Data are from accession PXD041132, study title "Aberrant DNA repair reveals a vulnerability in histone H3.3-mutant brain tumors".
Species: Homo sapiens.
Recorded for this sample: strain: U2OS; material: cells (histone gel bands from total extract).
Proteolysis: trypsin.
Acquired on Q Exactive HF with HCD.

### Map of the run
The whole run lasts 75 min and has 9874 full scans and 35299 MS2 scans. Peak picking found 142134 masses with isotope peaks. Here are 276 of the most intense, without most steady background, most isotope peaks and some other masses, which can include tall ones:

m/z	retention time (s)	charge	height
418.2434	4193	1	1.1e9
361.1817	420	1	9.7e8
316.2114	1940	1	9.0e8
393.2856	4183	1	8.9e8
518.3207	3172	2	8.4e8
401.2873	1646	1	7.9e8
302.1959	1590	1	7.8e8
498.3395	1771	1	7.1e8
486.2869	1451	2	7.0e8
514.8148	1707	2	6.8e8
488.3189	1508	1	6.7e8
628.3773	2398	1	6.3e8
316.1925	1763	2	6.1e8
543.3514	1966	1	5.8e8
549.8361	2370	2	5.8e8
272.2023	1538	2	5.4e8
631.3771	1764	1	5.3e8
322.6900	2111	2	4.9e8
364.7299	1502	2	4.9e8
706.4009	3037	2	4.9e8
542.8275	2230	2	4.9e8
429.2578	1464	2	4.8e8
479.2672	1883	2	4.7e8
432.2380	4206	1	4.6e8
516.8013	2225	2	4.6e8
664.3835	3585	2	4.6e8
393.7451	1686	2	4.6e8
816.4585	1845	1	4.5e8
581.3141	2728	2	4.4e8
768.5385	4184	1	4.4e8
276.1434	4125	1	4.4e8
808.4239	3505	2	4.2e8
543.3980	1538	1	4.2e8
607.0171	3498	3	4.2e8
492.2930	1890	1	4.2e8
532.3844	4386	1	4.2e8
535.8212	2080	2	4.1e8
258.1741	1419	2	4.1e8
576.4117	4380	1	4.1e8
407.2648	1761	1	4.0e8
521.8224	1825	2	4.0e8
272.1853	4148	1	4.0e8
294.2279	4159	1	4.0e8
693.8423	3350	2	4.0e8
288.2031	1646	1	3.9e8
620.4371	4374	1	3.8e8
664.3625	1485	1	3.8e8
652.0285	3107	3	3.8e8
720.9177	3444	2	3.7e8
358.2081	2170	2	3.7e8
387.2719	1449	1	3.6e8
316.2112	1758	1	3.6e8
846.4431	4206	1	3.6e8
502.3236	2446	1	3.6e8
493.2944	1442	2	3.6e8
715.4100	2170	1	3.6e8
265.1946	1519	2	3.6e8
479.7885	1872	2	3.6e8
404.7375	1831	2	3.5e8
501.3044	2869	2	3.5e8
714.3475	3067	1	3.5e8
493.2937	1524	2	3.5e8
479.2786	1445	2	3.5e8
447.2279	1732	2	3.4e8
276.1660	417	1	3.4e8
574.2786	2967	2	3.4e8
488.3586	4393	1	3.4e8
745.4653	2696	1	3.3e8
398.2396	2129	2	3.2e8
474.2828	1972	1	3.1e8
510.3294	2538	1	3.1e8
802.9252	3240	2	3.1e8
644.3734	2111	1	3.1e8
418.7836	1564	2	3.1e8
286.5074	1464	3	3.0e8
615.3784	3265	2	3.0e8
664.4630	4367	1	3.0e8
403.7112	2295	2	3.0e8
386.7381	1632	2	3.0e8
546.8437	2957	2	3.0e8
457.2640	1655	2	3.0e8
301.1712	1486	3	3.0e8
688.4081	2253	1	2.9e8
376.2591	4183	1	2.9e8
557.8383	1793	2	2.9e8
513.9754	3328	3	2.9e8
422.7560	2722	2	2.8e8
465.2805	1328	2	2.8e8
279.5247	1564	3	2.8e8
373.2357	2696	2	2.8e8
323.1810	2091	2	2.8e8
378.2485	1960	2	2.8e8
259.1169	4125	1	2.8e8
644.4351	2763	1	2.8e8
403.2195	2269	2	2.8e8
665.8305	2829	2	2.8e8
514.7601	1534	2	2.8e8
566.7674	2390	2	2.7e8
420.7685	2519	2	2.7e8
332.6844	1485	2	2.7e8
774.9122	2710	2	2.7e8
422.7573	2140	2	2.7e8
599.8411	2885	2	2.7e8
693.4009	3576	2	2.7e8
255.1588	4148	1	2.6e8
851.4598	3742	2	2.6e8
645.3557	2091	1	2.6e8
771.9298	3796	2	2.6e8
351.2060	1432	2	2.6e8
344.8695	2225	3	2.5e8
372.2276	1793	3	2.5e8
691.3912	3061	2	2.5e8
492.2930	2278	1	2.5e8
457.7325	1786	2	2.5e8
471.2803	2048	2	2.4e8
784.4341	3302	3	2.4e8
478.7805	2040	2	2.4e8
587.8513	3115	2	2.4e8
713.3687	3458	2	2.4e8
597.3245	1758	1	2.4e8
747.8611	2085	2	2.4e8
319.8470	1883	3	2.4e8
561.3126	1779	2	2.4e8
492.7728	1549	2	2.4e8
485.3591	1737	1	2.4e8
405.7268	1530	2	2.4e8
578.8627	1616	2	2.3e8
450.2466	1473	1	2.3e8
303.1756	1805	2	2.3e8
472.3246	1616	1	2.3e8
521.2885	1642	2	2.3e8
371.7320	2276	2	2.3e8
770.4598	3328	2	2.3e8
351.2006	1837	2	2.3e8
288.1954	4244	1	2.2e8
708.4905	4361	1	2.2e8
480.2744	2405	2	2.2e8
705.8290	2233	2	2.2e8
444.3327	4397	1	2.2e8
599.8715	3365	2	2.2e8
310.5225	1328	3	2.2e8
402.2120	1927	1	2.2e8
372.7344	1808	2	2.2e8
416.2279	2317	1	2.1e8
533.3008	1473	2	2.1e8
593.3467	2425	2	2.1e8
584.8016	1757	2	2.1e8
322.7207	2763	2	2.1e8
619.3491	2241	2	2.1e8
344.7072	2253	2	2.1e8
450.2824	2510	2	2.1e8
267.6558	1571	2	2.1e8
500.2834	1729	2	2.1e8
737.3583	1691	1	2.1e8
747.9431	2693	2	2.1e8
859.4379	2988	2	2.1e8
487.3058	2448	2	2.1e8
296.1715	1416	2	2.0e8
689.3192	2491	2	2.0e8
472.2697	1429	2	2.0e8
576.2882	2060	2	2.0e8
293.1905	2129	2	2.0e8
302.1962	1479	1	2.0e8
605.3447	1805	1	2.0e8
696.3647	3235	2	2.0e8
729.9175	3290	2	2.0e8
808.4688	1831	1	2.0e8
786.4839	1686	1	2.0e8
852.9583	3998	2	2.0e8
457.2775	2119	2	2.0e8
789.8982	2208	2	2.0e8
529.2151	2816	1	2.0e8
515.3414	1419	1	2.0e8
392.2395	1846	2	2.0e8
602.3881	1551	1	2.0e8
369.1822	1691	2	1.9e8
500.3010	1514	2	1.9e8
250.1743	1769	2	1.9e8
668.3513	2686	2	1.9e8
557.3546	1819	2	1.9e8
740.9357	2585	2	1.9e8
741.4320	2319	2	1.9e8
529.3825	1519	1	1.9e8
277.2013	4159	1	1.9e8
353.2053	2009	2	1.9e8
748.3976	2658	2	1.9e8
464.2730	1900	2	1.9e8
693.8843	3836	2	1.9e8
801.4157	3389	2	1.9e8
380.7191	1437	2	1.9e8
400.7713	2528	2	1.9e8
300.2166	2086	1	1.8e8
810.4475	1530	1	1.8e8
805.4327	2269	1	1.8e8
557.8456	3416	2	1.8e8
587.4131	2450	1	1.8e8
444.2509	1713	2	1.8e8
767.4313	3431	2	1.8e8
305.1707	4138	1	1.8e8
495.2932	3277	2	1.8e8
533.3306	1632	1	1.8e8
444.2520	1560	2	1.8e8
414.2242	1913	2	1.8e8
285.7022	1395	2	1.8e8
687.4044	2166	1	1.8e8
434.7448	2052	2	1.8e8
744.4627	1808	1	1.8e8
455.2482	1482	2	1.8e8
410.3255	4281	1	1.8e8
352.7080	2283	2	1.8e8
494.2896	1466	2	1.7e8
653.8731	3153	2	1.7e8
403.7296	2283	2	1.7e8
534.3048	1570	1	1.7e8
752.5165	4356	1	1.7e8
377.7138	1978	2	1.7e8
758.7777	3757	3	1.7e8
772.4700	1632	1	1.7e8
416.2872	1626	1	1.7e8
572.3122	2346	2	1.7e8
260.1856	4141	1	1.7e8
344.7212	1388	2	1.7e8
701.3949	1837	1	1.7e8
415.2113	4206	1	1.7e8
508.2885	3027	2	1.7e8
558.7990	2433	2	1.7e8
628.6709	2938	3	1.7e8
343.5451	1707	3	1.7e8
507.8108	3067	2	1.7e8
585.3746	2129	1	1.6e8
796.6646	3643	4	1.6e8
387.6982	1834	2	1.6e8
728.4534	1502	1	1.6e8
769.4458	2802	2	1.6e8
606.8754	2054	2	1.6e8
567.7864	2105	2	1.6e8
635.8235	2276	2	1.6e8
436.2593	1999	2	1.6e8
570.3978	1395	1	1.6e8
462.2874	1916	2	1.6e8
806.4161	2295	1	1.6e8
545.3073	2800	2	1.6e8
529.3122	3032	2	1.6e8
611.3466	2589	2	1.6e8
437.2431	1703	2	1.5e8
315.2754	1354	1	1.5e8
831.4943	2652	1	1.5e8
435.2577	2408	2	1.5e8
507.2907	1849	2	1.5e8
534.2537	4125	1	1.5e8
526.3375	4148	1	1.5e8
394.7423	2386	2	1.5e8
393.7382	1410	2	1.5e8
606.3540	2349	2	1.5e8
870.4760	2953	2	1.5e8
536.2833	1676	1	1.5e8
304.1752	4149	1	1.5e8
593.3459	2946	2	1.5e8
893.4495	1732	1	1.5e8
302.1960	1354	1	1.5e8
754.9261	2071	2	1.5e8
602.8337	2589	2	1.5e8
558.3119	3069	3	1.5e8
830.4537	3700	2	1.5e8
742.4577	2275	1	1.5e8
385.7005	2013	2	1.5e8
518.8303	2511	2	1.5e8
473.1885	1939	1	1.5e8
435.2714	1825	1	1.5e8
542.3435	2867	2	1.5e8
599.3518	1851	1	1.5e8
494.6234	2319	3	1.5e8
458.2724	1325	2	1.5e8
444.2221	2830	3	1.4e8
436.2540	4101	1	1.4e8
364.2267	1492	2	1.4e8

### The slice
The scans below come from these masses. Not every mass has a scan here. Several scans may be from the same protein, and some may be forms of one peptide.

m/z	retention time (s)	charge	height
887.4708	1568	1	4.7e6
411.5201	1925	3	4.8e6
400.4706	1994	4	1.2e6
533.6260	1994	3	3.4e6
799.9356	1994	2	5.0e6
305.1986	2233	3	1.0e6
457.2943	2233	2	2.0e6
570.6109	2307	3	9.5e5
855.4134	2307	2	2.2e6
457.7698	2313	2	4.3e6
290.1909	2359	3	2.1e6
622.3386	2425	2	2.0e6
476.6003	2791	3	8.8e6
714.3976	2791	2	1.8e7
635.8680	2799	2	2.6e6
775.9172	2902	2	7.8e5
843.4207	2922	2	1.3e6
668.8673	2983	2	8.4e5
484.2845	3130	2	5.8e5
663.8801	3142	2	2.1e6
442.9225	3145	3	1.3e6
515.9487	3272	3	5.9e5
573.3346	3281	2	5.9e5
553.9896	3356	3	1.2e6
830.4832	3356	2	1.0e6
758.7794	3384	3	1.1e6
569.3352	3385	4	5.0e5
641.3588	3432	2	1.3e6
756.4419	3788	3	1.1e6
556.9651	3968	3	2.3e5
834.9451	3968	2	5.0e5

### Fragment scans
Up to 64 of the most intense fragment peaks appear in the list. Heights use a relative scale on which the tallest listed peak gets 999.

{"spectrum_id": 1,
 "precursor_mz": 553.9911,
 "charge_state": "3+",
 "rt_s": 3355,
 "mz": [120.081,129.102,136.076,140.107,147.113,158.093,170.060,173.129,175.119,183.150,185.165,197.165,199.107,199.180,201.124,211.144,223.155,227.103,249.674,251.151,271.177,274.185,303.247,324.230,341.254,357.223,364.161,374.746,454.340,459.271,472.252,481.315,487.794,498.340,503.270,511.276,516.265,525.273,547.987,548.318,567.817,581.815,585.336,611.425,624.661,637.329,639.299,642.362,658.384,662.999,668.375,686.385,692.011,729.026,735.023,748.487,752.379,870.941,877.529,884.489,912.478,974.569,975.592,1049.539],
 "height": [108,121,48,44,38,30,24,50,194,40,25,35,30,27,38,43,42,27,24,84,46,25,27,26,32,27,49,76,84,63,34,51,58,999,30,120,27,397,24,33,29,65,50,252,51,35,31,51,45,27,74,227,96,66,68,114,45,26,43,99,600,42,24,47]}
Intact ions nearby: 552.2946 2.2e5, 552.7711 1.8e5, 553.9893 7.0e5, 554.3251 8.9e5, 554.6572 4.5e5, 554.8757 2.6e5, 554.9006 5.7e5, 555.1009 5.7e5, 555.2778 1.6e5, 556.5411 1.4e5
Labelled peaks: 175.119 y1, 498.340 y4, 249.674 y4 2+, 611.425 y5, 748.487 y6, 374.746 y6 2+, 877.529 y7, 487.794 y8 2+, 201.124 b2, 357.223 b3, 472.252 b4, 585.336 b5, 686.385 b6, 912.478 b8, 1049.539 b9, 525.273 b9 2+, 581.815 b10 2+, 158.093 y1-NH3, 271.177 y2-NH3, 481.315 y4-NH3, 668.375 b6-H2O, 516.265 b9-H2O 2+, 173.129 a2, 884.489 a8, 547.987 precursor-H2O 3+, 548.318 precursor-NH3 3+, 183.150 int LP-CO, 199.107 int TP, 211.144 int LP, 223.155 int HL-CO, 227.103 int PE, 251.151 int HL, 324.230 int LPL, 364.161 int PEH
Match: SLRDLTPEHLPLLR (confidence 99%)
From: m7GpppX diphosphatase (DCPS, Q96C86)

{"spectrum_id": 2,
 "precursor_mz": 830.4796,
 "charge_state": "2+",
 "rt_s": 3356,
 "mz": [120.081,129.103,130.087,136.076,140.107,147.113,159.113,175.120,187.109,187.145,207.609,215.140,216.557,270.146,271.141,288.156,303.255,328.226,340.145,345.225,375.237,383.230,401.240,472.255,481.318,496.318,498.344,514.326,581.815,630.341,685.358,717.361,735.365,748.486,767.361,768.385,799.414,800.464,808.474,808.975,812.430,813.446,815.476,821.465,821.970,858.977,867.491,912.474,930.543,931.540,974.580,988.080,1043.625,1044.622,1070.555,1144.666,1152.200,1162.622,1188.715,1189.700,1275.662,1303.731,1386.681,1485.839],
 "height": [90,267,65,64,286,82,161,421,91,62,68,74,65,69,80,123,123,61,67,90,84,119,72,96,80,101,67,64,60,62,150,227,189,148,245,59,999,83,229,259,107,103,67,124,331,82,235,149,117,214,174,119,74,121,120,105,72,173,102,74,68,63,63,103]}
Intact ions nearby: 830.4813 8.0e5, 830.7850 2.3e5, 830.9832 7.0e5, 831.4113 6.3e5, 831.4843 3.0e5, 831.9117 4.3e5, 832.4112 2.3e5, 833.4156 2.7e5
The same neutral mass as scan 1, in a different charge state and at about the same time. Recurring here: that scan's b4, b8, b10 2+, y1, y4 and y6.
Labelled peaks: 175.120 y1, 498.344 y4, 748.486 y6, 974.580 y8, 1188.715 y10, 1303.731 y11, 472.255 b4, 912.474 b8, 1162.622 b10, 581.815 b10 2+, 630.341 b11 2+, 1485.839 b13, 481.318 y4-NH3, 821.465 precursor-H2O 2+, 821.970 precursor-NH3 2+
Match: SLRDLTPEHLPLLR (confidence 99%)
From: m7GpppX diphosphatase (DCPS, Q96C86)

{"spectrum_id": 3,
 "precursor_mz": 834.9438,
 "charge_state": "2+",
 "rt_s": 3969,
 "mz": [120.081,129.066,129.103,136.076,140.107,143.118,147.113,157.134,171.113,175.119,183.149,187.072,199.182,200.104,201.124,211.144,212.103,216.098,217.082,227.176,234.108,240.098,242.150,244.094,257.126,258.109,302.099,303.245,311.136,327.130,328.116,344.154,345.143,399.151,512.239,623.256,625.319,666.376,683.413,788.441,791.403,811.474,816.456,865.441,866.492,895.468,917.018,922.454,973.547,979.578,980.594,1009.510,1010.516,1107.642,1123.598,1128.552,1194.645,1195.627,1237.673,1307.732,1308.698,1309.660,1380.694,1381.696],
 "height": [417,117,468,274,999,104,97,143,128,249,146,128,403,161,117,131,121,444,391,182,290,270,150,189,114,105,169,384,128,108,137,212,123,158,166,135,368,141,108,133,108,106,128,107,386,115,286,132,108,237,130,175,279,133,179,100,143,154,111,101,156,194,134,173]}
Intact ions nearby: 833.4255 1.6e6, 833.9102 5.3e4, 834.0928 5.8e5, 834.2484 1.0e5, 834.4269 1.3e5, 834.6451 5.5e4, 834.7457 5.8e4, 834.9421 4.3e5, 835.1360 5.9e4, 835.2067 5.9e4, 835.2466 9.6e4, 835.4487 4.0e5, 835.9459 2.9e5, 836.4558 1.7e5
Labelled peaks: 234.108 y2, 187.072 b2, 302.099 b3, 399.151 b4, 512.239 b5, 625.319 b6, 866.492 b8, 979.578 b9, 1107.642 b10, 1307.732 b12, 216.098 y2-H2O, 217.082 y2-NH3, 344.154 y3-H2O, 345.143 y3-NH3, 328.116 int DDP
Match: ADDPLLKLLQEAQQS (confidence 99%)
From: m7GpppX diphosphatase (DCPS, Q96C86)

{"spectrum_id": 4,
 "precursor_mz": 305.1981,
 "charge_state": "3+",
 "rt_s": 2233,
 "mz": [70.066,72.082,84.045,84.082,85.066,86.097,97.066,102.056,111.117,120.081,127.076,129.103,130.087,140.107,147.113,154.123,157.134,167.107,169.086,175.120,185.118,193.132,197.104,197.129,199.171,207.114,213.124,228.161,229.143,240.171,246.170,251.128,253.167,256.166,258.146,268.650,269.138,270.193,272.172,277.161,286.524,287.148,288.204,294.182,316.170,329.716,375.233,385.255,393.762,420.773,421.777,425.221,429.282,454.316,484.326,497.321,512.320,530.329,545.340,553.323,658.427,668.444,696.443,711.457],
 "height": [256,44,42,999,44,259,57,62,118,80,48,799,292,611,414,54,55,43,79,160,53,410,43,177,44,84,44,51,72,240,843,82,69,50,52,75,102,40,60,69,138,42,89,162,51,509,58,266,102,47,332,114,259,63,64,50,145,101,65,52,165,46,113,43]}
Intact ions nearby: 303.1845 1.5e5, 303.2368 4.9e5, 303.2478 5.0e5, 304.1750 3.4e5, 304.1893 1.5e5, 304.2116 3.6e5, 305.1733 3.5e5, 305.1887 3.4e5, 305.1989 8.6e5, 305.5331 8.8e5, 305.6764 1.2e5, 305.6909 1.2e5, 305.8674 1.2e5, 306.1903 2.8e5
Labelled peaks: 147.113 y1, 545.340 y4, 658.427 y5, 329.716 y5 2+, 421.777 y6 2+, 256.166 b2, 129.103 y1-H2O, 130.087 y1-NH3, 258.146 y2-H2O, 375.233 b6-H2O 2+, 454.316 int K(prop)LR, 512.320 int LRIE, 84.045 E-H2O immonium, 84.082 K-NH3 immonium, 86.097 L/I immonium, 102.056 E immonium
Match: AK(prop)LRIEK (confidence 90%)
From: Hsp90 co-chaperone Cdc37 (CDC37, Q16543)

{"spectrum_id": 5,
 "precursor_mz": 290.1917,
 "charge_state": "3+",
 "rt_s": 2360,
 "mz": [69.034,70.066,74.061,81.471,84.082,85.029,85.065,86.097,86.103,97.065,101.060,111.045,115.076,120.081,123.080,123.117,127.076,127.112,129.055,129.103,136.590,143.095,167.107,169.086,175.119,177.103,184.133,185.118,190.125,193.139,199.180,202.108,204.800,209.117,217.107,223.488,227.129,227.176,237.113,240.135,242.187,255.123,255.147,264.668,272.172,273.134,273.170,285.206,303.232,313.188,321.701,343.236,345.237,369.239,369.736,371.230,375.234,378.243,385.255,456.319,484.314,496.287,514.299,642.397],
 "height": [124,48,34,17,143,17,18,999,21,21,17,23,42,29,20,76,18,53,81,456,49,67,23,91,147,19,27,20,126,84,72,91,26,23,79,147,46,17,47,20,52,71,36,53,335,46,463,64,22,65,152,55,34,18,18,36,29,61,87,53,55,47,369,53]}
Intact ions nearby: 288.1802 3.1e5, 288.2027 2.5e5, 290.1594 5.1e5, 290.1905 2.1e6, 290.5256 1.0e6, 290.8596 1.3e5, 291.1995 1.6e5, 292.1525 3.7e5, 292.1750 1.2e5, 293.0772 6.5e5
Labelled peaks: 175.119 y1, 272.172 y2, 136.590 y2 2+, 385.255 y3, 514.299 y4, 642.397 y5, 321.701 y5 2+, 378.243 y6 2+, 227.176 b2, 484.314 b4, 255.147 y2-NH3, 496.287 y4-H2O, 313.188 y5-NH3 2+, 369.239 y6-H2O 2+, 199.180 a2, 456.319 a4, 242.187 int LK, 371.230 int LKE, 70.066 P immonium, 84.082 K-NH3 immonium, 86.097 L/I immonium
Match: LLKELPR (confidence 99%)
From: PDZ domain-containing protein GIPC1 (GIPC1, O14908)

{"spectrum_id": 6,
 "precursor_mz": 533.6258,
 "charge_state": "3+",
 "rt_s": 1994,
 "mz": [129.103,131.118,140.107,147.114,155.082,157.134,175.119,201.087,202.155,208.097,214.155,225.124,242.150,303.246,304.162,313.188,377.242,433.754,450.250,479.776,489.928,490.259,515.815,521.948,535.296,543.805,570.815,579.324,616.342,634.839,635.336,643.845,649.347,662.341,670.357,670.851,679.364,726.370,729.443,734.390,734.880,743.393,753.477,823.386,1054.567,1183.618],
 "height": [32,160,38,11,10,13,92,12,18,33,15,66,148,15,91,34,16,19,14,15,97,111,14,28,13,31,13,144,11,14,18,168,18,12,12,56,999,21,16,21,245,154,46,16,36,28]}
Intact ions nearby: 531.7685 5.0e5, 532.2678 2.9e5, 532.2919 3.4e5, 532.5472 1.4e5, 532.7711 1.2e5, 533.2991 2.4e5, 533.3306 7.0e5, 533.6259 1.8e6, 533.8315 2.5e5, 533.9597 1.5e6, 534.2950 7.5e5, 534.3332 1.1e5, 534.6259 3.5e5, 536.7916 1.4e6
Labelled peaks: 175.119 y1, 304.162 y2, 479.776 y7 2+, 543.805 y8 2+, 579.324 y9 2+, 643.845 y10 2+, 679.364 y11 2+, 743.393 y12 2+, 242.150 b2, 313.188 b3, 535.296 y8-NH3 2+, 570.815 y9-NH3 2+, 634.839 y10-H2O 2+, 635.336 y10-NH3 2+, 670.357 y11-H2O 2+, 670.851 y11-NH3 2+, 734.390 y12-H2O 2+, 734.880 y12-NH3 2+, 225.124 b2-NH3, 214.155 a2, 201.087 int AE
Match: LQAEAQQLRKEER (confidence 99%)
From: Hsp90 co-chaperone Cdc37 (CDC37, Q16543)

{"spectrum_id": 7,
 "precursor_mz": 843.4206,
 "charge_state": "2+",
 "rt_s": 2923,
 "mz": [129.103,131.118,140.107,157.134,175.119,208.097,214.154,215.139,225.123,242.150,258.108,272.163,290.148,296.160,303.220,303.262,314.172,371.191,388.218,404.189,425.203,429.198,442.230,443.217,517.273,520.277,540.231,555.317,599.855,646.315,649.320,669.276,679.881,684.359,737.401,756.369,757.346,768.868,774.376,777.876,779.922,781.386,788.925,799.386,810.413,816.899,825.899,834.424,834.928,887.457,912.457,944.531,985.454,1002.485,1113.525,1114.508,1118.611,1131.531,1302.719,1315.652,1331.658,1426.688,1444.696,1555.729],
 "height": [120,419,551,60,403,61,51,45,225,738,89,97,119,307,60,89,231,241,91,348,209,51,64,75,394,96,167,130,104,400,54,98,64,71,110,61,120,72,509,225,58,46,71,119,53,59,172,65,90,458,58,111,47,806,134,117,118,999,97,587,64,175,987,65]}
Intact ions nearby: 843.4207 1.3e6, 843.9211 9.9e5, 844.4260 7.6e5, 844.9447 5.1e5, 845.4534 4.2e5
Labelled peaks: 175.119 y1, 290.148 y2, 404.189 y3, 517.273 y4, 646.315 y5, 774.376 y6, 887.457 y7, 1002.485 y8, 1131.531 y9, 1315.652 y10, 1444.696 y11, 242.150 b2, 371.191 b3, 555.317 b4, 684.359 b5, 799.386 b6, 756.369 b12 2+, 757.346 y6-NH3, 985.454 y8-NH3, 1113.525 y9-H2O, 1114.508 y9-NH3, 649.320 y10-H2O 2+, 1426.688 y11-H2O, 1555.729 y12-NH3, 777.876 y12-H2O 2+, 225.123 b2-NH3, 214.154 a2, 834.424 precursor-H2O 2+, 258.108 int QE, 296.160 int EK(prop)-H2O, 314.172 int EK(prop), 425.203 int EK(prop)E-H2O, 429.198 int K(prop)ED, 442.230 int QEK(prop), 443.217 int EK(prop)E, 834.928 precursor-H2O 2+ iso1
Match: LQEK(prop)EDLQELNDR (confidence 90%)
From: Prelamin-A/C (LMNA, P02545)

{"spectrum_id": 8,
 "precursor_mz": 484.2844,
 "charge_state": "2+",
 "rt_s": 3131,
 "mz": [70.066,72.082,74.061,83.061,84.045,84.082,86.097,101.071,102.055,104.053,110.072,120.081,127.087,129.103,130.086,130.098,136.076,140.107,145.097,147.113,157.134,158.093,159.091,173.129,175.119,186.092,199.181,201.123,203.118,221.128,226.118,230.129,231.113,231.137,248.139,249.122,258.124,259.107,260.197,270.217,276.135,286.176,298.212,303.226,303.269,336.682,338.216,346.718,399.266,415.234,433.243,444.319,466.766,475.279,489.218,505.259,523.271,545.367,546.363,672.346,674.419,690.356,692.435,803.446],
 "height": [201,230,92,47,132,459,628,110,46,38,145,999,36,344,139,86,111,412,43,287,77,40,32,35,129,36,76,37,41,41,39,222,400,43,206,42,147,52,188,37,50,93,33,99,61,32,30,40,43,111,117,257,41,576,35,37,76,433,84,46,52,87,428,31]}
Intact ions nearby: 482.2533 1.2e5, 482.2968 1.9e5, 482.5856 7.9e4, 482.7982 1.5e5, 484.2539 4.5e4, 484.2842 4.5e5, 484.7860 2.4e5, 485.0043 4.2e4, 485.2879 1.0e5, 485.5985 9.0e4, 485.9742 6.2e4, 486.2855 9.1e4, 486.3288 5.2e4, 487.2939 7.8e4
Labelled peaks: 147.113 y1, 260.197 y2, 444.319 y3, 545.367 y4, 692.435 y5, 346.718 y5 2+, 276.135 b2, 129.103 y1-H2O, 130.086 y1-NH3, 674.419 y5-H2O, 258.124 b2-H2O, 259.107 b2-NH3, 690.356 b5-H2O, 803.446 b6-H2O, 101.071 a1, 248.139 a2, 475.279 precursor-H2O 2+, 221.128 int FT-CO, 231.113 int FT-H2O, 249.122 int FT, 270.217 int K(prop)I-CO, 286.176 int TK(prop), 298.212 int K(prop)I, 415.234 int FTK(prop)-H2O, 433.243 int FTK(prop), 74.061 T immonium, 84.045 Q-NH3 immonium, 84.082 K-NH3 immonium, 86.097 L/I immonium, 120.081 F immonium
Match: QFFTK(prop)IK (confidence 90%)
From: Hsp90 co-chaperone Cdc37 (CDC37, Q16543)

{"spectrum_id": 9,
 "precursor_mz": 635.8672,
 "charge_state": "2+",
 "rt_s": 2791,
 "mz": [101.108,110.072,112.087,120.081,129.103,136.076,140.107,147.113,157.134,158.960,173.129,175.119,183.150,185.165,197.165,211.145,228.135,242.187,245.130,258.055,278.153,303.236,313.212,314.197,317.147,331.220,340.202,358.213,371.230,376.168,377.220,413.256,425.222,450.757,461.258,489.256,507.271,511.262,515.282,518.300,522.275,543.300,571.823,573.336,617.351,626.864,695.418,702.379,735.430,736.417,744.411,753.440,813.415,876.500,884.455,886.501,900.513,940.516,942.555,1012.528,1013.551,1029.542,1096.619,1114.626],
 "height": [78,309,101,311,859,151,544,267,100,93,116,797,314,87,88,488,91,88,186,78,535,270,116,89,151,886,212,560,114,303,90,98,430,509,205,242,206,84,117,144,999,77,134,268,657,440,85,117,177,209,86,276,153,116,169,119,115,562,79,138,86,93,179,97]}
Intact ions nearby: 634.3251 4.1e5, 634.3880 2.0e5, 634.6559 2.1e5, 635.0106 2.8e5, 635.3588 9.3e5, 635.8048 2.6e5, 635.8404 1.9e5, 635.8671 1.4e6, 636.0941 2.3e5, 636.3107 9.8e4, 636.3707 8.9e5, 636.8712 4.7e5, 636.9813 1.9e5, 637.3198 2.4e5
Labelled peaks: 175.119 y1, 331.220 y2, 543.300 y4, 753.440 y6, 377.220 y6 2+, 900.513 y7, 450.757 y7 2+, 1029.542 y8, 515.282 y8 2+, 571.823 y9 2+, 242.187 b2, 371.230 b3, 518.300 b4, 940.516 b8, 1096.619 b9, 313.212 y2-H2O, 314.197 y2-NH3, 735.430 y6-H2O, 736.417 y6-NH3, 1012.528 y8-NH3, 101.108 a1, 626.864 precursor-H2O 2+, 358.213 int FPL, 112.087 R-NH3 immonium, 120.081 F immonium
Match: KIEFPLPDRR (confidence 99%)
From: 26S proteasome regulatory subunit 6B (PSMC4, P43686)

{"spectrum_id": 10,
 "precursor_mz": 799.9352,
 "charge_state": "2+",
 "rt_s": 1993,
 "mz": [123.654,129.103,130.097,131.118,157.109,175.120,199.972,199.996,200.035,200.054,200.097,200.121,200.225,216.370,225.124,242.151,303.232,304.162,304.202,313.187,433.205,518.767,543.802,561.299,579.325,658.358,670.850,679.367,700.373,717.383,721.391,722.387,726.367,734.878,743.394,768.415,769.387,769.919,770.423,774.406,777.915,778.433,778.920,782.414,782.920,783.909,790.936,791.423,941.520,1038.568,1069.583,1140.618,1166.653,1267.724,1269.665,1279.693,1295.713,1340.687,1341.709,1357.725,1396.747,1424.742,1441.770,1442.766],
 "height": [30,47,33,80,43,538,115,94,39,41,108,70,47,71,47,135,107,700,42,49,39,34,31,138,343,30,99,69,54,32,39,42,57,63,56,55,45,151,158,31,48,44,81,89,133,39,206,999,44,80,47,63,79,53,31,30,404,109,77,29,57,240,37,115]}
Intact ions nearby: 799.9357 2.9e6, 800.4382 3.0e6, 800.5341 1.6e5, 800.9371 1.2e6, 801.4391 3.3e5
The same neutral mass as scan 6, at another charge and at about the same time. Shared peaks include scan 6's b2, b3, y1, y2, y8 2+, y9 2+, y11 2+ and y12 2+.
Labelled peaks: 175.120 y1, 304.162 y2, 433.205 y3, 561.299 y4, 543.802 y8 2+, 579.325 y9 2+, 1357.725 y11, 679.367 y11 2+, 743.394 y12 2+, 242.151 b2, 313.187 b3, 769.387 b7, 1038.568 b9, 1166.653 b10, 1295.713 b11, 1424.742 b12, 157.109 y1-H2O, 700.373 y5-NH3, 941.520 y7-NH3, 1069.583 y8-NH3, 1140.618 y9-NH3, 1269.665 y10-NH3, 1340.687 y11-NH3, 670.850 y11-NH3 2+, 734.878 y12-NH3 2+, 225.124 b2-NH3, 790.936 precursor-H2O 2+, 791.423 precursor-NH3 2+
Match: LQAEAQQLRKEER (confidence 99%)
From: Hsp90 co-chaperone Cdc37 (CDC37, Q16543)

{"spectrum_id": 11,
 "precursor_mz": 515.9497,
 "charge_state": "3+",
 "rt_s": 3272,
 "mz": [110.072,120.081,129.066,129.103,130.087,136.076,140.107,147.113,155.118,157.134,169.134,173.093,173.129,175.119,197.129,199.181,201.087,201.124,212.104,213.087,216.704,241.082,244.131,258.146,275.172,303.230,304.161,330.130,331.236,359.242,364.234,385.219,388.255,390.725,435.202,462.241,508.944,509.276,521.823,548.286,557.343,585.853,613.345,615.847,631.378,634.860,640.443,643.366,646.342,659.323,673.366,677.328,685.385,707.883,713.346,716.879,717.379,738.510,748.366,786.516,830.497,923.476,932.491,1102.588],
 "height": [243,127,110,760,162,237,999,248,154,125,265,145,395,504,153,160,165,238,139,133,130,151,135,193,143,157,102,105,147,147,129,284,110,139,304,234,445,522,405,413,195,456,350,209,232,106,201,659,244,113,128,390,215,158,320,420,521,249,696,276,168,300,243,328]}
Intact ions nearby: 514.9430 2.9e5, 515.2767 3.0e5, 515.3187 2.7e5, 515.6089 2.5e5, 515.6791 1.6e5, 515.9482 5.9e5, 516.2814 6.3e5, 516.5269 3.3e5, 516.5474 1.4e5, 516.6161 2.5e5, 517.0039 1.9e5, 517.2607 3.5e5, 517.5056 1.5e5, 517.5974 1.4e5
Labelled peaks: 175.119 y1, 304.161 y2, 435.202 y3, 548.286 y4, 677.328 y5, 748.366 y6, 932.491 y7, 1102.588 y9, 615.847 y10 2+, 673.366 y11 2+, 716.879 y12 2+, 201.124 b2, 659.323 y5-H2O, 173.129 a2, 717.379 y12 2+ iso1
Match: LSDKGLK(prop)AELMER (confidence 90%)
From: Heterogeneous nuclear ribonucleoprotein U (HNRNPU, Q00839)

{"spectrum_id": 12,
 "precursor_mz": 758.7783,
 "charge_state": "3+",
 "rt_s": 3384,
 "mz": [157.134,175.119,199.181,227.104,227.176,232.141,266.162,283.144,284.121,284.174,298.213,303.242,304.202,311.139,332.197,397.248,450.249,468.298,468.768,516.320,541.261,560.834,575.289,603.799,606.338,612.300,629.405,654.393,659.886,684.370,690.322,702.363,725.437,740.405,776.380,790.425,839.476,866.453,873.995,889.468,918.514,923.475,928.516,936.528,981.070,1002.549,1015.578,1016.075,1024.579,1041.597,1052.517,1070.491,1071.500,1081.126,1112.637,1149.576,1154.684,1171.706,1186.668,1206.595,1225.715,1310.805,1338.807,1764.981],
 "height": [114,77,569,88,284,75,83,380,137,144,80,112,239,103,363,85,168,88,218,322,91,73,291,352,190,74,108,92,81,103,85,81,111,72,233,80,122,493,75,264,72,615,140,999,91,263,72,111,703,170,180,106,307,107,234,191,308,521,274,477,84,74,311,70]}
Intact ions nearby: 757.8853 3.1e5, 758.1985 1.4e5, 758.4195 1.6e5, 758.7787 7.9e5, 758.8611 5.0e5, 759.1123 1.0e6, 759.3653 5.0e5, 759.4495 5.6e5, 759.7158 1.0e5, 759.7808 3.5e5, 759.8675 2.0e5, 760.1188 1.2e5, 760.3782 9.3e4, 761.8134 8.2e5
Labelled peaks: 284.174 y2, 468.298 y4, 654.393 y6, 725.437 y7, 839.476 y8, 936.528 y9, 468.768 y9 2+, 560.834 y10 2+, 873.995 y15 2+, 981.070 y17 2+, 1024.579 y18 2+, 1081.126 y19 2+, 227.176 b2, 928.516 b8, 1041.597 b9, 1154.684 b10, 1338.807 b11, 266.162 y2-H2O, 918.514 y9-H2O, 1015.578 y18-H2O 2+, 1016.075 y18-NH3 2+, 199.181 a2, 1310.805 a11, 283.144 int PNA
Match: ILSTIDRELLK(prop)PNASVALHK (confidence 90%)
From: 26S proteasome regulatory subunit 6B (PSMC4, P43686)

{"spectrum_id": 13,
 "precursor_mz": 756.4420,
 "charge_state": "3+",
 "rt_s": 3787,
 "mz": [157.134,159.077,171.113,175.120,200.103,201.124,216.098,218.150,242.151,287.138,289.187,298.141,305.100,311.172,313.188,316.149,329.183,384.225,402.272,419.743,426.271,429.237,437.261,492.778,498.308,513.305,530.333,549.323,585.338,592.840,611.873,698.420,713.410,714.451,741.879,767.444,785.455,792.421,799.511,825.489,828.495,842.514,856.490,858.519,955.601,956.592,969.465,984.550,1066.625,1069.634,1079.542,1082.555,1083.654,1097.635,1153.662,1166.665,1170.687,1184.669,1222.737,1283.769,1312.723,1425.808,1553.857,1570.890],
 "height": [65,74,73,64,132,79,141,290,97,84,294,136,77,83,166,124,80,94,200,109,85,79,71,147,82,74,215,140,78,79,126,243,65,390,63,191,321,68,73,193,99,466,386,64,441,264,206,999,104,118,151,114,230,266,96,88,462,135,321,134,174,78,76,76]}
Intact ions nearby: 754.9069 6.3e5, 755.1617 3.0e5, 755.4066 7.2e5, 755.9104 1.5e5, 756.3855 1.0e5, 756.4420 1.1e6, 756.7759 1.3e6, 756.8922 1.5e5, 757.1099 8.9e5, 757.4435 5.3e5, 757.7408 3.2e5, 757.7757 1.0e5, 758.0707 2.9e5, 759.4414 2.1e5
Labelled peaks: 218.150 y2, 289.187 y3, 402.272 y4, 530.333 y5, 714.451 y6, 842.514 y7, 955.601 y8, 1083.654 y9, 1170.687 y10, 1283.769 y11, 498.308 b4, 585.338 b5, 698.420 b6, 785.455 b7, 856.490 b8, 984.550 b9, 492.778 b9 2+, 1097.635 b10, 549.323 b10 2+, 1184.669 b11, 592.840 b11 2+, 1312.723 b12, 1425.808 b13, 713.410 b13 2+, 1553.857 b14, 201.124 y2-NH3, 513.305 y5-NH3, 825.489 y7-NH3, 1066.625 y9-NH3, 1153.662 y10-NH3, 767.444 b7-H2O, 384.225 b7-H2O 2+, 419.743 b8-H2O 2+, 1166.665 b11-H2O, 828.495 a8, 1069.634 a10, 159.077 int SA, 200.103 int AQ, 216.098 int SQ, 242.151 int QL, 287.138 int SAQ, 298.141 int IDS-H2O, 311.172 int QLS-H2O, 313.188 int QK(prop), 316.149 int IDS, 329.183 int QLS, 426.271 int LQK(prop), 429.237 int IDSL
Match: IRIDSLSAQLSQLQK(prop)QLAAK (confidence 90%)
From: Prelamin-A/C (LMNA, P02545)

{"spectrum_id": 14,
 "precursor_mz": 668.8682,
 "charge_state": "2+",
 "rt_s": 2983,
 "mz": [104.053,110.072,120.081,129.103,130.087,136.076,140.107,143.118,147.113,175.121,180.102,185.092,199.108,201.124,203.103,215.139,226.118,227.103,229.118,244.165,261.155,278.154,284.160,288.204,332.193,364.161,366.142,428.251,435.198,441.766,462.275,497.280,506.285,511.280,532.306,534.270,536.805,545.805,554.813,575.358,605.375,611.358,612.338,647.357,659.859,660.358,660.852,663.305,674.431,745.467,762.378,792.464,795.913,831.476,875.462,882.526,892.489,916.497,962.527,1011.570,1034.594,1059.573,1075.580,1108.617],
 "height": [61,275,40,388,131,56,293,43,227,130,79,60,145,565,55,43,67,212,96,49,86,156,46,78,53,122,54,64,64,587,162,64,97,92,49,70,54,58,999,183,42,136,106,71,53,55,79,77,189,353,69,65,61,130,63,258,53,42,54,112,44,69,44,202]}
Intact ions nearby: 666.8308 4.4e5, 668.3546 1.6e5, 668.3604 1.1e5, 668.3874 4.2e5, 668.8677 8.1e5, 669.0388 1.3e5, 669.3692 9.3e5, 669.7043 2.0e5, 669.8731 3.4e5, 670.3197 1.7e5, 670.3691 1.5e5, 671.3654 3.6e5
Labelled peaks: 147.113 y1, 278.154 y2, 462.275 y3, 575.358 y4, 674.431 y5, 745.467 y6, 882.526 y7, 441.766 y7 2+, 1011.570 y8, 506.285 y8 2+, 1108.617 y9, 554.813 y9 2+, 611.358 y10 2+, 229.118 b2, 663.305 b6, 762.378 b7, 875.462 b8, 1059.573 b9, 129.103 y1-H2O, 130.087 y1-NH3, 497.280 y8-H2O 2+, 545.805 y9-H2O 2+, 201.124 a2, 659.859 precursor-H2O 2+, 660.358 precursor-NH3 2+, 199.108 int PE-CO, 227.103 int PE, 364.161 int PEH, 435.198 int PEHA, 534.270 int PEHAV, 104.053 M immonium, 110.072 H immonium
Match: DLPEHAVLK(prop)MK (confidence 90%)
From: Heterogeneous nuclear ribonucleoprotein U (HNRNPU, Q00839)

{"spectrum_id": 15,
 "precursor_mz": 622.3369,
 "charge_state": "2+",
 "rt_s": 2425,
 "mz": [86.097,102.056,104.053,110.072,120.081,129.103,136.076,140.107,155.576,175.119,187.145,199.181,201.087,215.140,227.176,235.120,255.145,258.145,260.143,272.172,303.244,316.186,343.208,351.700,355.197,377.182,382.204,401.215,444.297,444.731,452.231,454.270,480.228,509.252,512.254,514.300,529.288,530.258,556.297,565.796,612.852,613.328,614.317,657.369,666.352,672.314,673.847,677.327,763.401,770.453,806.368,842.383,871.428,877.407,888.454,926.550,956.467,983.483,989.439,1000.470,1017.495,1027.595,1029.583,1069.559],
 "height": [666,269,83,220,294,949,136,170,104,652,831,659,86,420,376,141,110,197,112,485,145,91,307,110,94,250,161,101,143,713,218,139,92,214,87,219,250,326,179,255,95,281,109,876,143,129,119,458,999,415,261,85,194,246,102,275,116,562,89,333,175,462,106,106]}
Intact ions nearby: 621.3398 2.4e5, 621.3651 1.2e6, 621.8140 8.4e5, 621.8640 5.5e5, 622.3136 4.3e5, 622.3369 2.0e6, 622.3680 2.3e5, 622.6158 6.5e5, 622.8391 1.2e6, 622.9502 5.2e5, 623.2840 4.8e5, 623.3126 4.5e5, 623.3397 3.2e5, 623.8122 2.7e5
Labelled peaks: 175.119 y1, 444.297 y3, 351.700 y5 2+, 888.454 y7, 444.731 y7 2+, 1017.495 y8, 509.252 y8 2+, 565.796 y9 2+, 227.176 b2, 956.467 b8, 1069.559 b9, 871.428 y7-NH3, 1000.470 y8-NH3, 199.181 a2, 613.328 precursor-H2O 2+, 86.097 L/I immonium, 102.056 E immonium
Match: LLEGEEERLR (confidence 99%)
From: Prelamin-A/C (LMNA, P02545)
Likely co-fragmented peptide: VSHQGYSTEAEFEEPR (3+, m/z 622.62): 272.172 y2, 401.215 y3, 530.258 y4, 672.314 b6, 677.327 y5, 806.368 y6, 877.407 y7, 989.439 b9

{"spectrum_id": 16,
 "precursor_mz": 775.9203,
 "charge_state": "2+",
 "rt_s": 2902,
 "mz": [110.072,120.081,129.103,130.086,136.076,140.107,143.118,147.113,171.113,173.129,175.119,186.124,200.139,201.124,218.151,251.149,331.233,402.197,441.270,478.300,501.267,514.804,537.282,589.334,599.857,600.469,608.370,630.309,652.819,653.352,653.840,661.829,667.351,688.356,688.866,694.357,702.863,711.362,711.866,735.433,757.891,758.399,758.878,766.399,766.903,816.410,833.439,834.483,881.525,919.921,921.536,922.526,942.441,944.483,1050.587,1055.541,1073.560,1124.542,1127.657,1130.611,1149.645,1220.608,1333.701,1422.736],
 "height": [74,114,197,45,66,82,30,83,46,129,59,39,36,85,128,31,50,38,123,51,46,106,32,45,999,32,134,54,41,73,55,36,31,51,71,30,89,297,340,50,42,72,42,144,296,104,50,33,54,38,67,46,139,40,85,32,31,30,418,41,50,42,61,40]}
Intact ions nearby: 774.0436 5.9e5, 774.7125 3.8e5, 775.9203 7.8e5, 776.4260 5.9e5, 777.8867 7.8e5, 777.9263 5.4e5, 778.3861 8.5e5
Labelled peaks: 147.113 y1, 218.151 y2, 331.233 y3, 478.300 y4, 735.433 y6, 921.536 y8, 1050.587 y9, 1149.645 y10, 1422.736 y13, 711.866 y13 2+, 186.124 b2, 402.197 b4, 501.267 b5, 630.309 b6, 816.410 b8, 1073.560 b10, 537.282 b10 2+, 1220.608 b11, 1333.701 b12, 667.351 b12 2+, 702.863 b13 2+, 129.103 y1-H2O, 130.086 y1-NH3, 200.139 y2-H2O, 201.124 y2-NH3, 589.334 y5-H2O, 1055.541 b10-H2O, 694.357 b13-NH3 2+, 120.081 F immonium
Match: KGSEVESVKEFLAK (confidence 90%)
From: cAMP-dependent protein kinase catalytic subunit beta (PRKACB, P22694)

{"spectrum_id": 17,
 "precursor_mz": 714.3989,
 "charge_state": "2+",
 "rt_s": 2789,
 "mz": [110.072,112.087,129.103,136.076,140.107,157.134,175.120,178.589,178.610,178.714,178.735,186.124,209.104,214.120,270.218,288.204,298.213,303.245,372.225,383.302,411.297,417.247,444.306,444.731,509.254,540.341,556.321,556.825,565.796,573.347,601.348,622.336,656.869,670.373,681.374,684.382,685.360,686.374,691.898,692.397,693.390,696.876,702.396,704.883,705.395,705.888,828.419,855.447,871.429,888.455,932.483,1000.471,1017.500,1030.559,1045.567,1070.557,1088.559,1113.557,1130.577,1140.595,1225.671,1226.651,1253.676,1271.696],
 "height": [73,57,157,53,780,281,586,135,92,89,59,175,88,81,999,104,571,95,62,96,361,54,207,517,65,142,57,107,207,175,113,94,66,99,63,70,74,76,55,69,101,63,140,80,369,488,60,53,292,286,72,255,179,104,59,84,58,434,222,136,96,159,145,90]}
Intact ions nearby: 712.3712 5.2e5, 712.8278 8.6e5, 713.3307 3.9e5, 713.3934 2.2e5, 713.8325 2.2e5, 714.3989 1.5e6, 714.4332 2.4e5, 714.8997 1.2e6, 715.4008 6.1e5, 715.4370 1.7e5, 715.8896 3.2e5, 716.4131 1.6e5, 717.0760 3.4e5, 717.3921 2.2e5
Compared with scan 15, the neutral mass is about 184.12 Da heavier. Shared peaks include that scan's y1, y3, y7, y7 2+, y8, y8 2+ and y9 2+. Shifted by that mass: scan 15's b2 to 411.297 (b3 here), b8 to 1140.595 (b9 here), b9 to 1253.676 (b10 here).
Labelled peaks: 175.120 y1, 288.204 y2, 444.306 y3, 573.347 y4, 702.396 y5, 888.455 y7, 444.731 y7 2+, 1017.500 y8, 509.254 y8 2+, 1130.577 y9, 565.796 y9 2+, 622.336 y10 2+, 298.213 b2, 411.297 b3, 540.341 b4, 855.447 b7, 1140.595 b9, 1253.676 b10, 556.321 y4-NH3, 684.382 y5-H2O, 685.360 y5-NH3, 871.429 y7-NH3, 1000.471 y8-NH3, 1113.557 y9-NH3, 1226.651 y10-NH3, 157.134 a1, 270.218 a2, 383.302 a3, 705.395 precursor-H2O 2+, 705.888 precursor-NH3 2+, 112.087 R-NH3 immonium
Match: K(prop)LLEGEEERLR (confidence 85%)
From: Prelamin-A/C (LMNA, P02545)

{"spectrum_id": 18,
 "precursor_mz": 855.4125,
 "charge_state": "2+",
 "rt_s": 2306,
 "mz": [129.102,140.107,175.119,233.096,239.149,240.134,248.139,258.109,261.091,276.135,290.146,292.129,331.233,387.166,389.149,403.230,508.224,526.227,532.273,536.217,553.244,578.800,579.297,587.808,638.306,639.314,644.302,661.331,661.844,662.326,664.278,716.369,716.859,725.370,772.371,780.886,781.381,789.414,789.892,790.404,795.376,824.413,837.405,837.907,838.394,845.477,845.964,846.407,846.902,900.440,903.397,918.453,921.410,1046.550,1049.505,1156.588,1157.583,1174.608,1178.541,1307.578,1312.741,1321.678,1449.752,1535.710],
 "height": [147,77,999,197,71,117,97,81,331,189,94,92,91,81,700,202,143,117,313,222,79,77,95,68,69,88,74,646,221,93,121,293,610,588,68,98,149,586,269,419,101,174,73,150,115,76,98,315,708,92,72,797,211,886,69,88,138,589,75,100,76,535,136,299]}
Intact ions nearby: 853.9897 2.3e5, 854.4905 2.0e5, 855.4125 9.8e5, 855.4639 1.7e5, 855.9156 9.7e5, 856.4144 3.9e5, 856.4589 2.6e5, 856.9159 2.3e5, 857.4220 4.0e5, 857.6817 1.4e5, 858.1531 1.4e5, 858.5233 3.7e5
Labelled peaks: 175.119 y1, 290.146 y2, 403.230 y3, 532.273 y4, 789.414 y6, 918.453 y7, 1046.550 y8, 1174.608 y9, 587.808 y9 2+, 1321.678 y10, 725.370 y11 2+, 789.892 y12 2+, 261.091 b2, 389.149 b3, 536.217 b4, 664.278 b5, 921.410 b7, 1049.505 b8, 1178.541 b9, 1535.710 b12, 900.440 y7-H2O, 1156.588 y9-H2O, 1157.583 y9-NH3, 578.800 y9-H2O 2+, 579.297 y9-NH3 2+, 716.369 y11-H2O 2+, 716.859 y11-NH3 2+, 780.886 y12-H2O 2+, 781.381 y12-NH3 2+, 903.397 b7-H2O, 233.096 a2, 508.224 a4, 846.407 precursor-H2O 2+, 846.902 precursor-NH3 2+, 248.139 int QF-CO, 258.109 int EQ, 276.135 int QF
Match: MEQFQKEKEELDR (confidence 99%)
From: Hsp90 co-chaperone Cdc37 (CDC37, Q16543)

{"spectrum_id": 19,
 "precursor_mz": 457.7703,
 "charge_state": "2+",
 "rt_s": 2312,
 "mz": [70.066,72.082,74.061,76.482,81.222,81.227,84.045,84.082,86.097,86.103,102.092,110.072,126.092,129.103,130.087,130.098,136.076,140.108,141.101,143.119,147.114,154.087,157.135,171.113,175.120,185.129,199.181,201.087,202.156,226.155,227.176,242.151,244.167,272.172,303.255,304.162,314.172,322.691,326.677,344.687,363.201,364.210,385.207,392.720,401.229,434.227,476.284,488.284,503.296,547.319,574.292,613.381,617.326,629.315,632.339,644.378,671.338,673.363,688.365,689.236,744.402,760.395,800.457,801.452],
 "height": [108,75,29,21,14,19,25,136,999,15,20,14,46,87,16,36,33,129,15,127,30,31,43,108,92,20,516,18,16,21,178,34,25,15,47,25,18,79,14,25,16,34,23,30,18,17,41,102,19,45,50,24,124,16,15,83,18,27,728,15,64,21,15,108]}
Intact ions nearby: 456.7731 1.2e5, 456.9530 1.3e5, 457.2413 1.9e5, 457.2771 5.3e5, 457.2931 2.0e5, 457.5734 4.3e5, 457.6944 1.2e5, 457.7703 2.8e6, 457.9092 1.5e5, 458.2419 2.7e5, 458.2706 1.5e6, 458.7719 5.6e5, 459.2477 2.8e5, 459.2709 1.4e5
Labelled peaks: 175.120 y1, 304.162 y2, 488.284 y3, 617.326 y4, 688.365 y5, 344.687 y5 2+, 801.452 y6, 401.229 y6 2+, 227.176 b2, 671.338 y5-NH3, 199.181 a2, 157.135 int LA-CO, 185.129 int LA, 201.087 int AE, 314.172 int EK(prop), 385.207 int AEK(prop), 84.045 E-H2O immonium, 86.097 L/I immonium
Match: LLAEK(prop)ER (confidence 90%)
From: Prelamin-A/C (LMNA, P02545)

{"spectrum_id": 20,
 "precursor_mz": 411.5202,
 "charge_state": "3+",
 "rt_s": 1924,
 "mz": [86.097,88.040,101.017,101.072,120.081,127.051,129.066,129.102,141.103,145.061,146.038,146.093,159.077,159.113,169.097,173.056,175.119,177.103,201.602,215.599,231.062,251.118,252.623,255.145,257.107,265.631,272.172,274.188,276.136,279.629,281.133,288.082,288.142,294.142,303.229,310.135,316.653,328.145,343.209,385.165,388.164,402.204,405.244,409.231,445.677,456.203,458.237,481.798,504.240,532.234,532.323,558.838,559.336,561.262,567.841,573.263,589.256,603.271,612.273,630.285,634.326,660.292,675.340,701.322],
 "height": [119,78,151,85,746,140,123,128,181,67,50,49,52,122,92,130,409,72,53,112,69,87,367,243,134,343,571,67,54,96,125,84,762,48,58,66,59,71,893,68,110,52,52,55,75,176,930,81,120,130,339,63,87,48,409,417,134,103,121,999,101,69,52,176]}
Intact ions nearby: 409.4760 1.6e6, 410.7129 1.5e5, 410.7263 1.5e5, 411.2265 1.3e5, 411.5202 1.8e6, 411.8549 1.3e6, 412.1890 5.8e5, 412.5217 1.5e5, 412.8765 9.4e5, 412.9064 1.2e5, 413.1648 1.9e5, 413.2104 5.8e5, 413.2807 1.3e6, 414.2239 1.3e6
Labelled peaks: none made
Match: no reliable match

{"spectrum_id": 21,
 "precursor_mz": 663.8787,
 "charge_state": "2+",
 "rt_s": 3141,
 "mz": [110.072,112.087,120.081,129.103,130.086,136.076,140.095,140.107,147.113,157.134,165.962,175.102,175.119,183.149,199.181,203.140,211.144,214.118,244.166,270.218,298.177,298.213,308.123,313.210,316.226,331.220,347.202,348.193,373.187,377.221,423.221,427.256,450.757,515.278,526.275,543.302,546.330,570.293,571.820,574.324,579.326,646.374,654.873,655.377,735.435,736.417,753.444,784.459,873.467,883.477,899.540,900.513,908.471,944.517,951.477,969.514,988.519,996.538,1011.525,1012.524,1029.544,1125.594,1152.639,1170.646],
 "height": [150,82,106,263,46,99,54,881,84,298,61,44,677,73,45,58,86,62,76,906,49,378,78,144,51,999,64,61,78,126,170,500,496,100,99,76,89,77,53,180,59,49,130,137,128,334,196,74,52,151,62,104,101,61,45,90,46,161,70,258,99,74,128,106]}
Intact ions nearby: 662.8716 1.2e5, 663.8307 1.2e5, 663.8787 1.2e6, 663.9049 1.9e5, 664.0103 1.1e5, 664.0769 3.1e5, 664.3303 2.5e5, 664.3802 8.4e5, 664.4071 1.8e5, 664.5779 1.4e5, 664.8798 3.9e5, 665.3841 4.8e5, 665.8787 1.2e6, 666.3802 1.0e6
Compared with scan 9, this peptide measures about 56.02 Da heavier. The peaks in common include that scan's y4, y6, y6 2+, y7, y7 2+, y8, y8 2+ and y9 2+. Shifted by that mass: that scan's b2 to 298.213, b3 to 427.256, b4 to 574.324, b8 to 996.538, b9 to 1152.639.
Labelled peaks: 175.119 y1, 331.220 y2, 543.302 y4, 753.444 y6, 377.221 y6 2+, 900.513 y7, 450.757 y7 2+, 1029.544 y8, 515.278 y8 2+, 571.820 y9 2+, 298.213 b2, 427.256 b3, 574.324 b4, 784.459 b6, 996.538 b8, 1152.639 b9, 313.210 y2-H2O, 526.275 y4-NH3, 735.435 y6-H2O, 736.417 y6-NH3, 883.477 y7-NH3, 1012.524 y8-NH3, 1125.594 y9-NH3, 157.134 a1, 270.218 a2, 546.330 a4, 654.873 precursor-H2O 2+, 183.149 int PL-CO, 211.144 int PL, 579.326 int PLPDR, 112.087 R-NH3 immonium, 120.081 F immonium, 655.377 precursor-H2O 2+ iso1
Match: K(prop)IEFPLPDRR (confidence 90%)
From: 26S proteasome regulatory subunit 6B (PSMC4, P43686)

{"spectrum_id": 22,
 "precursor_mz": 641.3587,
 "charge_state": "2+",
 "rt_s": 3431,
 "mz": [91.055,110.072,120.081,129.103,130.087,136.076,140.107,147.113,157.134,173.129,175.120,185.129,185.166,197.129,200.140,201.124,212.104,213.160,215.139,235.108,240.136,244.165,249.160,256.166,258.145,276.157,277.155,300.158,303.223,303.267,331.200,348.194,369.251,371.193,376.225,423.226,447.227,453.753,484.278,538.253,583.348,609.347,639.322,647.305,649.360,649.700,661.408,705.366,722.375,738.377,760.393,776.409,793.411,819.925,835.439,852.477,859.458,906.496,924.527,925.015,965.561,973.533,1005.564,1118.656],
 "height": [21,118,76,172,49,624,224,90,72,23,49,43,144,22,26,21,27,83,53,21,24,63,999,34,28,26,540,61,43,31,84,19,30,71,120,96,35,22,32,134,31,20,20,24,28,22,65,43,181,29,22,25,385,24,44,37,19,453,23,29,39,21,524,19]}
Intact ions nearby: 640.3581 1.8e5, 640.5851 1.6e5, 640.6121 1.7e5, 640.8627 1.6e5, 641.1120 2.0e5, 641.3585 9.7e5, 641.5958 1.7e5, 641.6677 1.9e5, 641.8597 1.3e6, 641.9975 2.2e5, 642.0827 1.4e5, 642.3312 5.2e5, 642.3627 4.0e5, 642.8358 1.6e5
Labelled peaks: 147.113 y1, 276.157 y2, 423.226 y3, 538.253 y4, 722.375 y5, 793.411 y6, 906.496 y7, 453.753 y7 2+, 1005.564 y8, 1118.656 y9, 277.155 b2, 376.225 b3, 129.103 y1-H2O, 130.087 y1-NH3, 258.145 y2-H2O, 249.160 a2, 157.134 int LA-CO, 185.129 int LA, 185.166 int IV-CO, 213.160 int IV, 256.166 int AK(prop), 300.158 int K(prop)D, 369.251 int LAK(prop), 371.193 int AK(prop)D, 447.227 int K(prop)DF, 484.278 int LAK(prop)D, 120.081 F immonium, 136.076 Y immonium
Match: YIVLAK(prop)DFEK (confidence 90%)
From: 26S proteasome regulatory subunit 6B (PSMC4, P43686)

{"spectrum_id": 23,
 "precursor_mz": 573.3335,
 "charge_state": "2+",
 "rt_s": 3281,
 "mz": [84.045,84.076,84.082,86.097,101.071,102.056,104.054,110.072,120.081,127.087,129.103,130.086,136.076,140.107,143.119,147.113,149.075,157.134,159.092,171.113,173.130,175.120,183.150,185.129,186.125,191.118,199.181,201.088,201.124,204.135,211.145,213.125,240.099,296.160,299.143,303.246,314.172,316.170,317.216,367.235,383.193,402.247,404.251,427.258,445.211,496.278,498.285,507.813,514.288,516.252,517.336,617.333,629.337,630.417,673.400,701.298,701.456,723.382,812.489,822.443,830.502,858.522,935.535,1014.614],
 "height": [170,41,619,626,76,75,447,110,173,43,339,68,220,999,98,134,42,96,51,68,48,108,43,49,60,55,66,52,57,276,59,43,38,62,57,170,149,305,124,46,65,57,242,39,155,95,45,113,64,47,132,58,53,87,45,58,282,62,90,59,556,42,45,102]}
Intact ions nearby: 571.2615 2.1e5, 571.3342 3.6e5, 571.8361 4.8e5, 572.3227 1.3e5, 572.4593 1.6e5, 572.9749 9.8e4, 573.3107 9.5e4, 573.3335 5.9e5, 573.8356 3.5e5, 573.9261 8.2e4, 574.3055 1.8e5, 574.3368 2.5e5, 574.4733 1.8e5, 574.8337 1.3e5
Labelled peaks: 147.113 y1, 204.135 y2, 317.216 y3, 404.251 y4, 517.336 y5, 630.417 y6, 701.456 y7, 830.502 y8, 1014.614 y9, 507.813 y9 2+, 316.170 b2, 445.211 b3, 516.252 b4, 629.337 b5, 129.103 y1-H2O, 130.086 y1-NH3, 186.125 y2-H2O, 812.489 y8-H2O, 299.143 b2-NH3, 143.119 int IG-CO, 157.134 int AL-CO, 171.113 int IG, 173.130 int LS-CO, 185.129 int AL, 201.088 int EA, 201.124 int LS, 296.160 int K(prop)E-H2O, 314.172 int K(prop)E, 427.258 int EALL, 84.045 E-H2O immonium, 84.082 K-NH3 immonium, 86.097 L/I immonium, 102.056 E immonium, 104.054 M immonium
Match: MK(prop)EALLSIGK (confidence 90%)
From: Protein FAM136A (FAM136A, Q96C01)

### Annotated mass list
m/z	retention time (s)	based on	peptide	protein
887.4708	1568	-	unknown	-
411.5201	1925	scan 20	unknown	-
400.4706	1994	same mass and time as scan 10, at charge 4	LQAEAQQLRKEER	CDC37
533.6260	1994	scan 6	LQAEAQQLRKEER	CDC37
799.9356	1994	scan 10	LQAEAQQLRKEER	CDC37
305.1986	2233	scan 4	AK(prop)LRIEK	CDC37
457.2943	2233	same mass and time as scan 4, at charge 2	AK(prop)LRIEK	CDC37
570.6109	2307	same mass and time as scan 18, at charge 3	MEQFQKEKEELDR	CDC37
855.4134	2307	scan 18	MEQFQKEKEELDR	CDC37
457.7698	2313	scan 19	LLAEK(prop)ER	LMNA
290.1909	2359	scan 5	LLKELPR	GIPC1
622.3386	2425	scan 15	LLEGEEERLR	LMNA
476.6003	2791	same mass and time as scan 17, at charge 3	K(prop)LLEGEEERLR	LMNA
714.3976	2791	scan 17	K(prop)LLEGEEERLR	LMNA
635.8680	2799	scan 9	KIEFPLPDRR	PSMC4
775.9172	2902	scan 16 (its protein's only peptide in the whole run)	KGSEVESVKEFLAK	PRKACB (rests on one peptide)
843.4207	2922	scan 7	LQEK(prop)EDLQELNDR	LMNA
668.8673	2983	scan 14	DLPEHAVLK(prop)MK	HNRNPU
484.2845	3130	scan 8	QFFTK(prop)IK	CDC37
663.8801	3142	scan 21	K(prop)IEFPLPDRR	PSMC4
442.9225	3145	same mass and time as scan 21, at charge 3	K(prop)IEFPLPDRR	PSMC4
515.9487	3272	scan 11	LSDKGLK(prop)AELMER	HNRNPU
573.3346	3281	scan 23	MK(prop)EALLSIGK	FAM136A
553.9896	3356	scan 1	SLRDLTPEHLPLLR	DCPS
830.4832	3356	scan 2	SLRDLTPEHLPLLR	DCPS
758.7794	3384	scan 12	ILSTIDRELLK(prop)PNASVALHK	PSMC4
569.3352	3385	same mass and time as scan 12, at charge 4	ILSTIDRELLK(prop)PNASVALHK	PSMC4
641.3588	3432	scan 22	YIVLAK(prop)DFEK	PSMC4
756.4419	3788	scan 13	IRIDSLSAQLSQLQK(prop)QLAAK	LMNA
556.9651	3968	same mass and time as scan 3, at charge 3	ADDPLLKLLQEAQQS	DCPS
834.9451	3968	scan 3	ADDPLLKLLQEAQQS	DCPS

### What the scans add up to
- Scans 1, 2 and 3: 2 peptides of m7GpppX diphosphatase (DCPS, Q96C86). These scans cover residues 229-242 and 323-337 of its 337 residues.
- Scans 4, 6, 8, 10 and 18: 4 peptides of Hsp90 co-chaperone Cdc37 (CDC37, Q16543). These scans cover residues 40-52, 84-96, 236-242 and 267-273 of its 378 residues.
- Scans 7, 13, 15, 17 and 19: 5 peptides of Prelamin-A/C (LMNA, P02545). These scans cover residues 29-41, 297-316, 337-343 and 378-388 of its 664 residues.
- Scans 9, 12, 21 and 22: 3 peptides of 26S proteasome regulatory subunit 6B (PSMC4, P43686). These scans cover residues 115-134, 330-339 and 392-401 of its 418 residues.
- Scans 11 and 14: 2 peptides of Heterogeneous nuclear ribonucleoprotein U (HNRNPU, Q00839). These scans cover residues 25-37 and 627-637 of its 825 residues.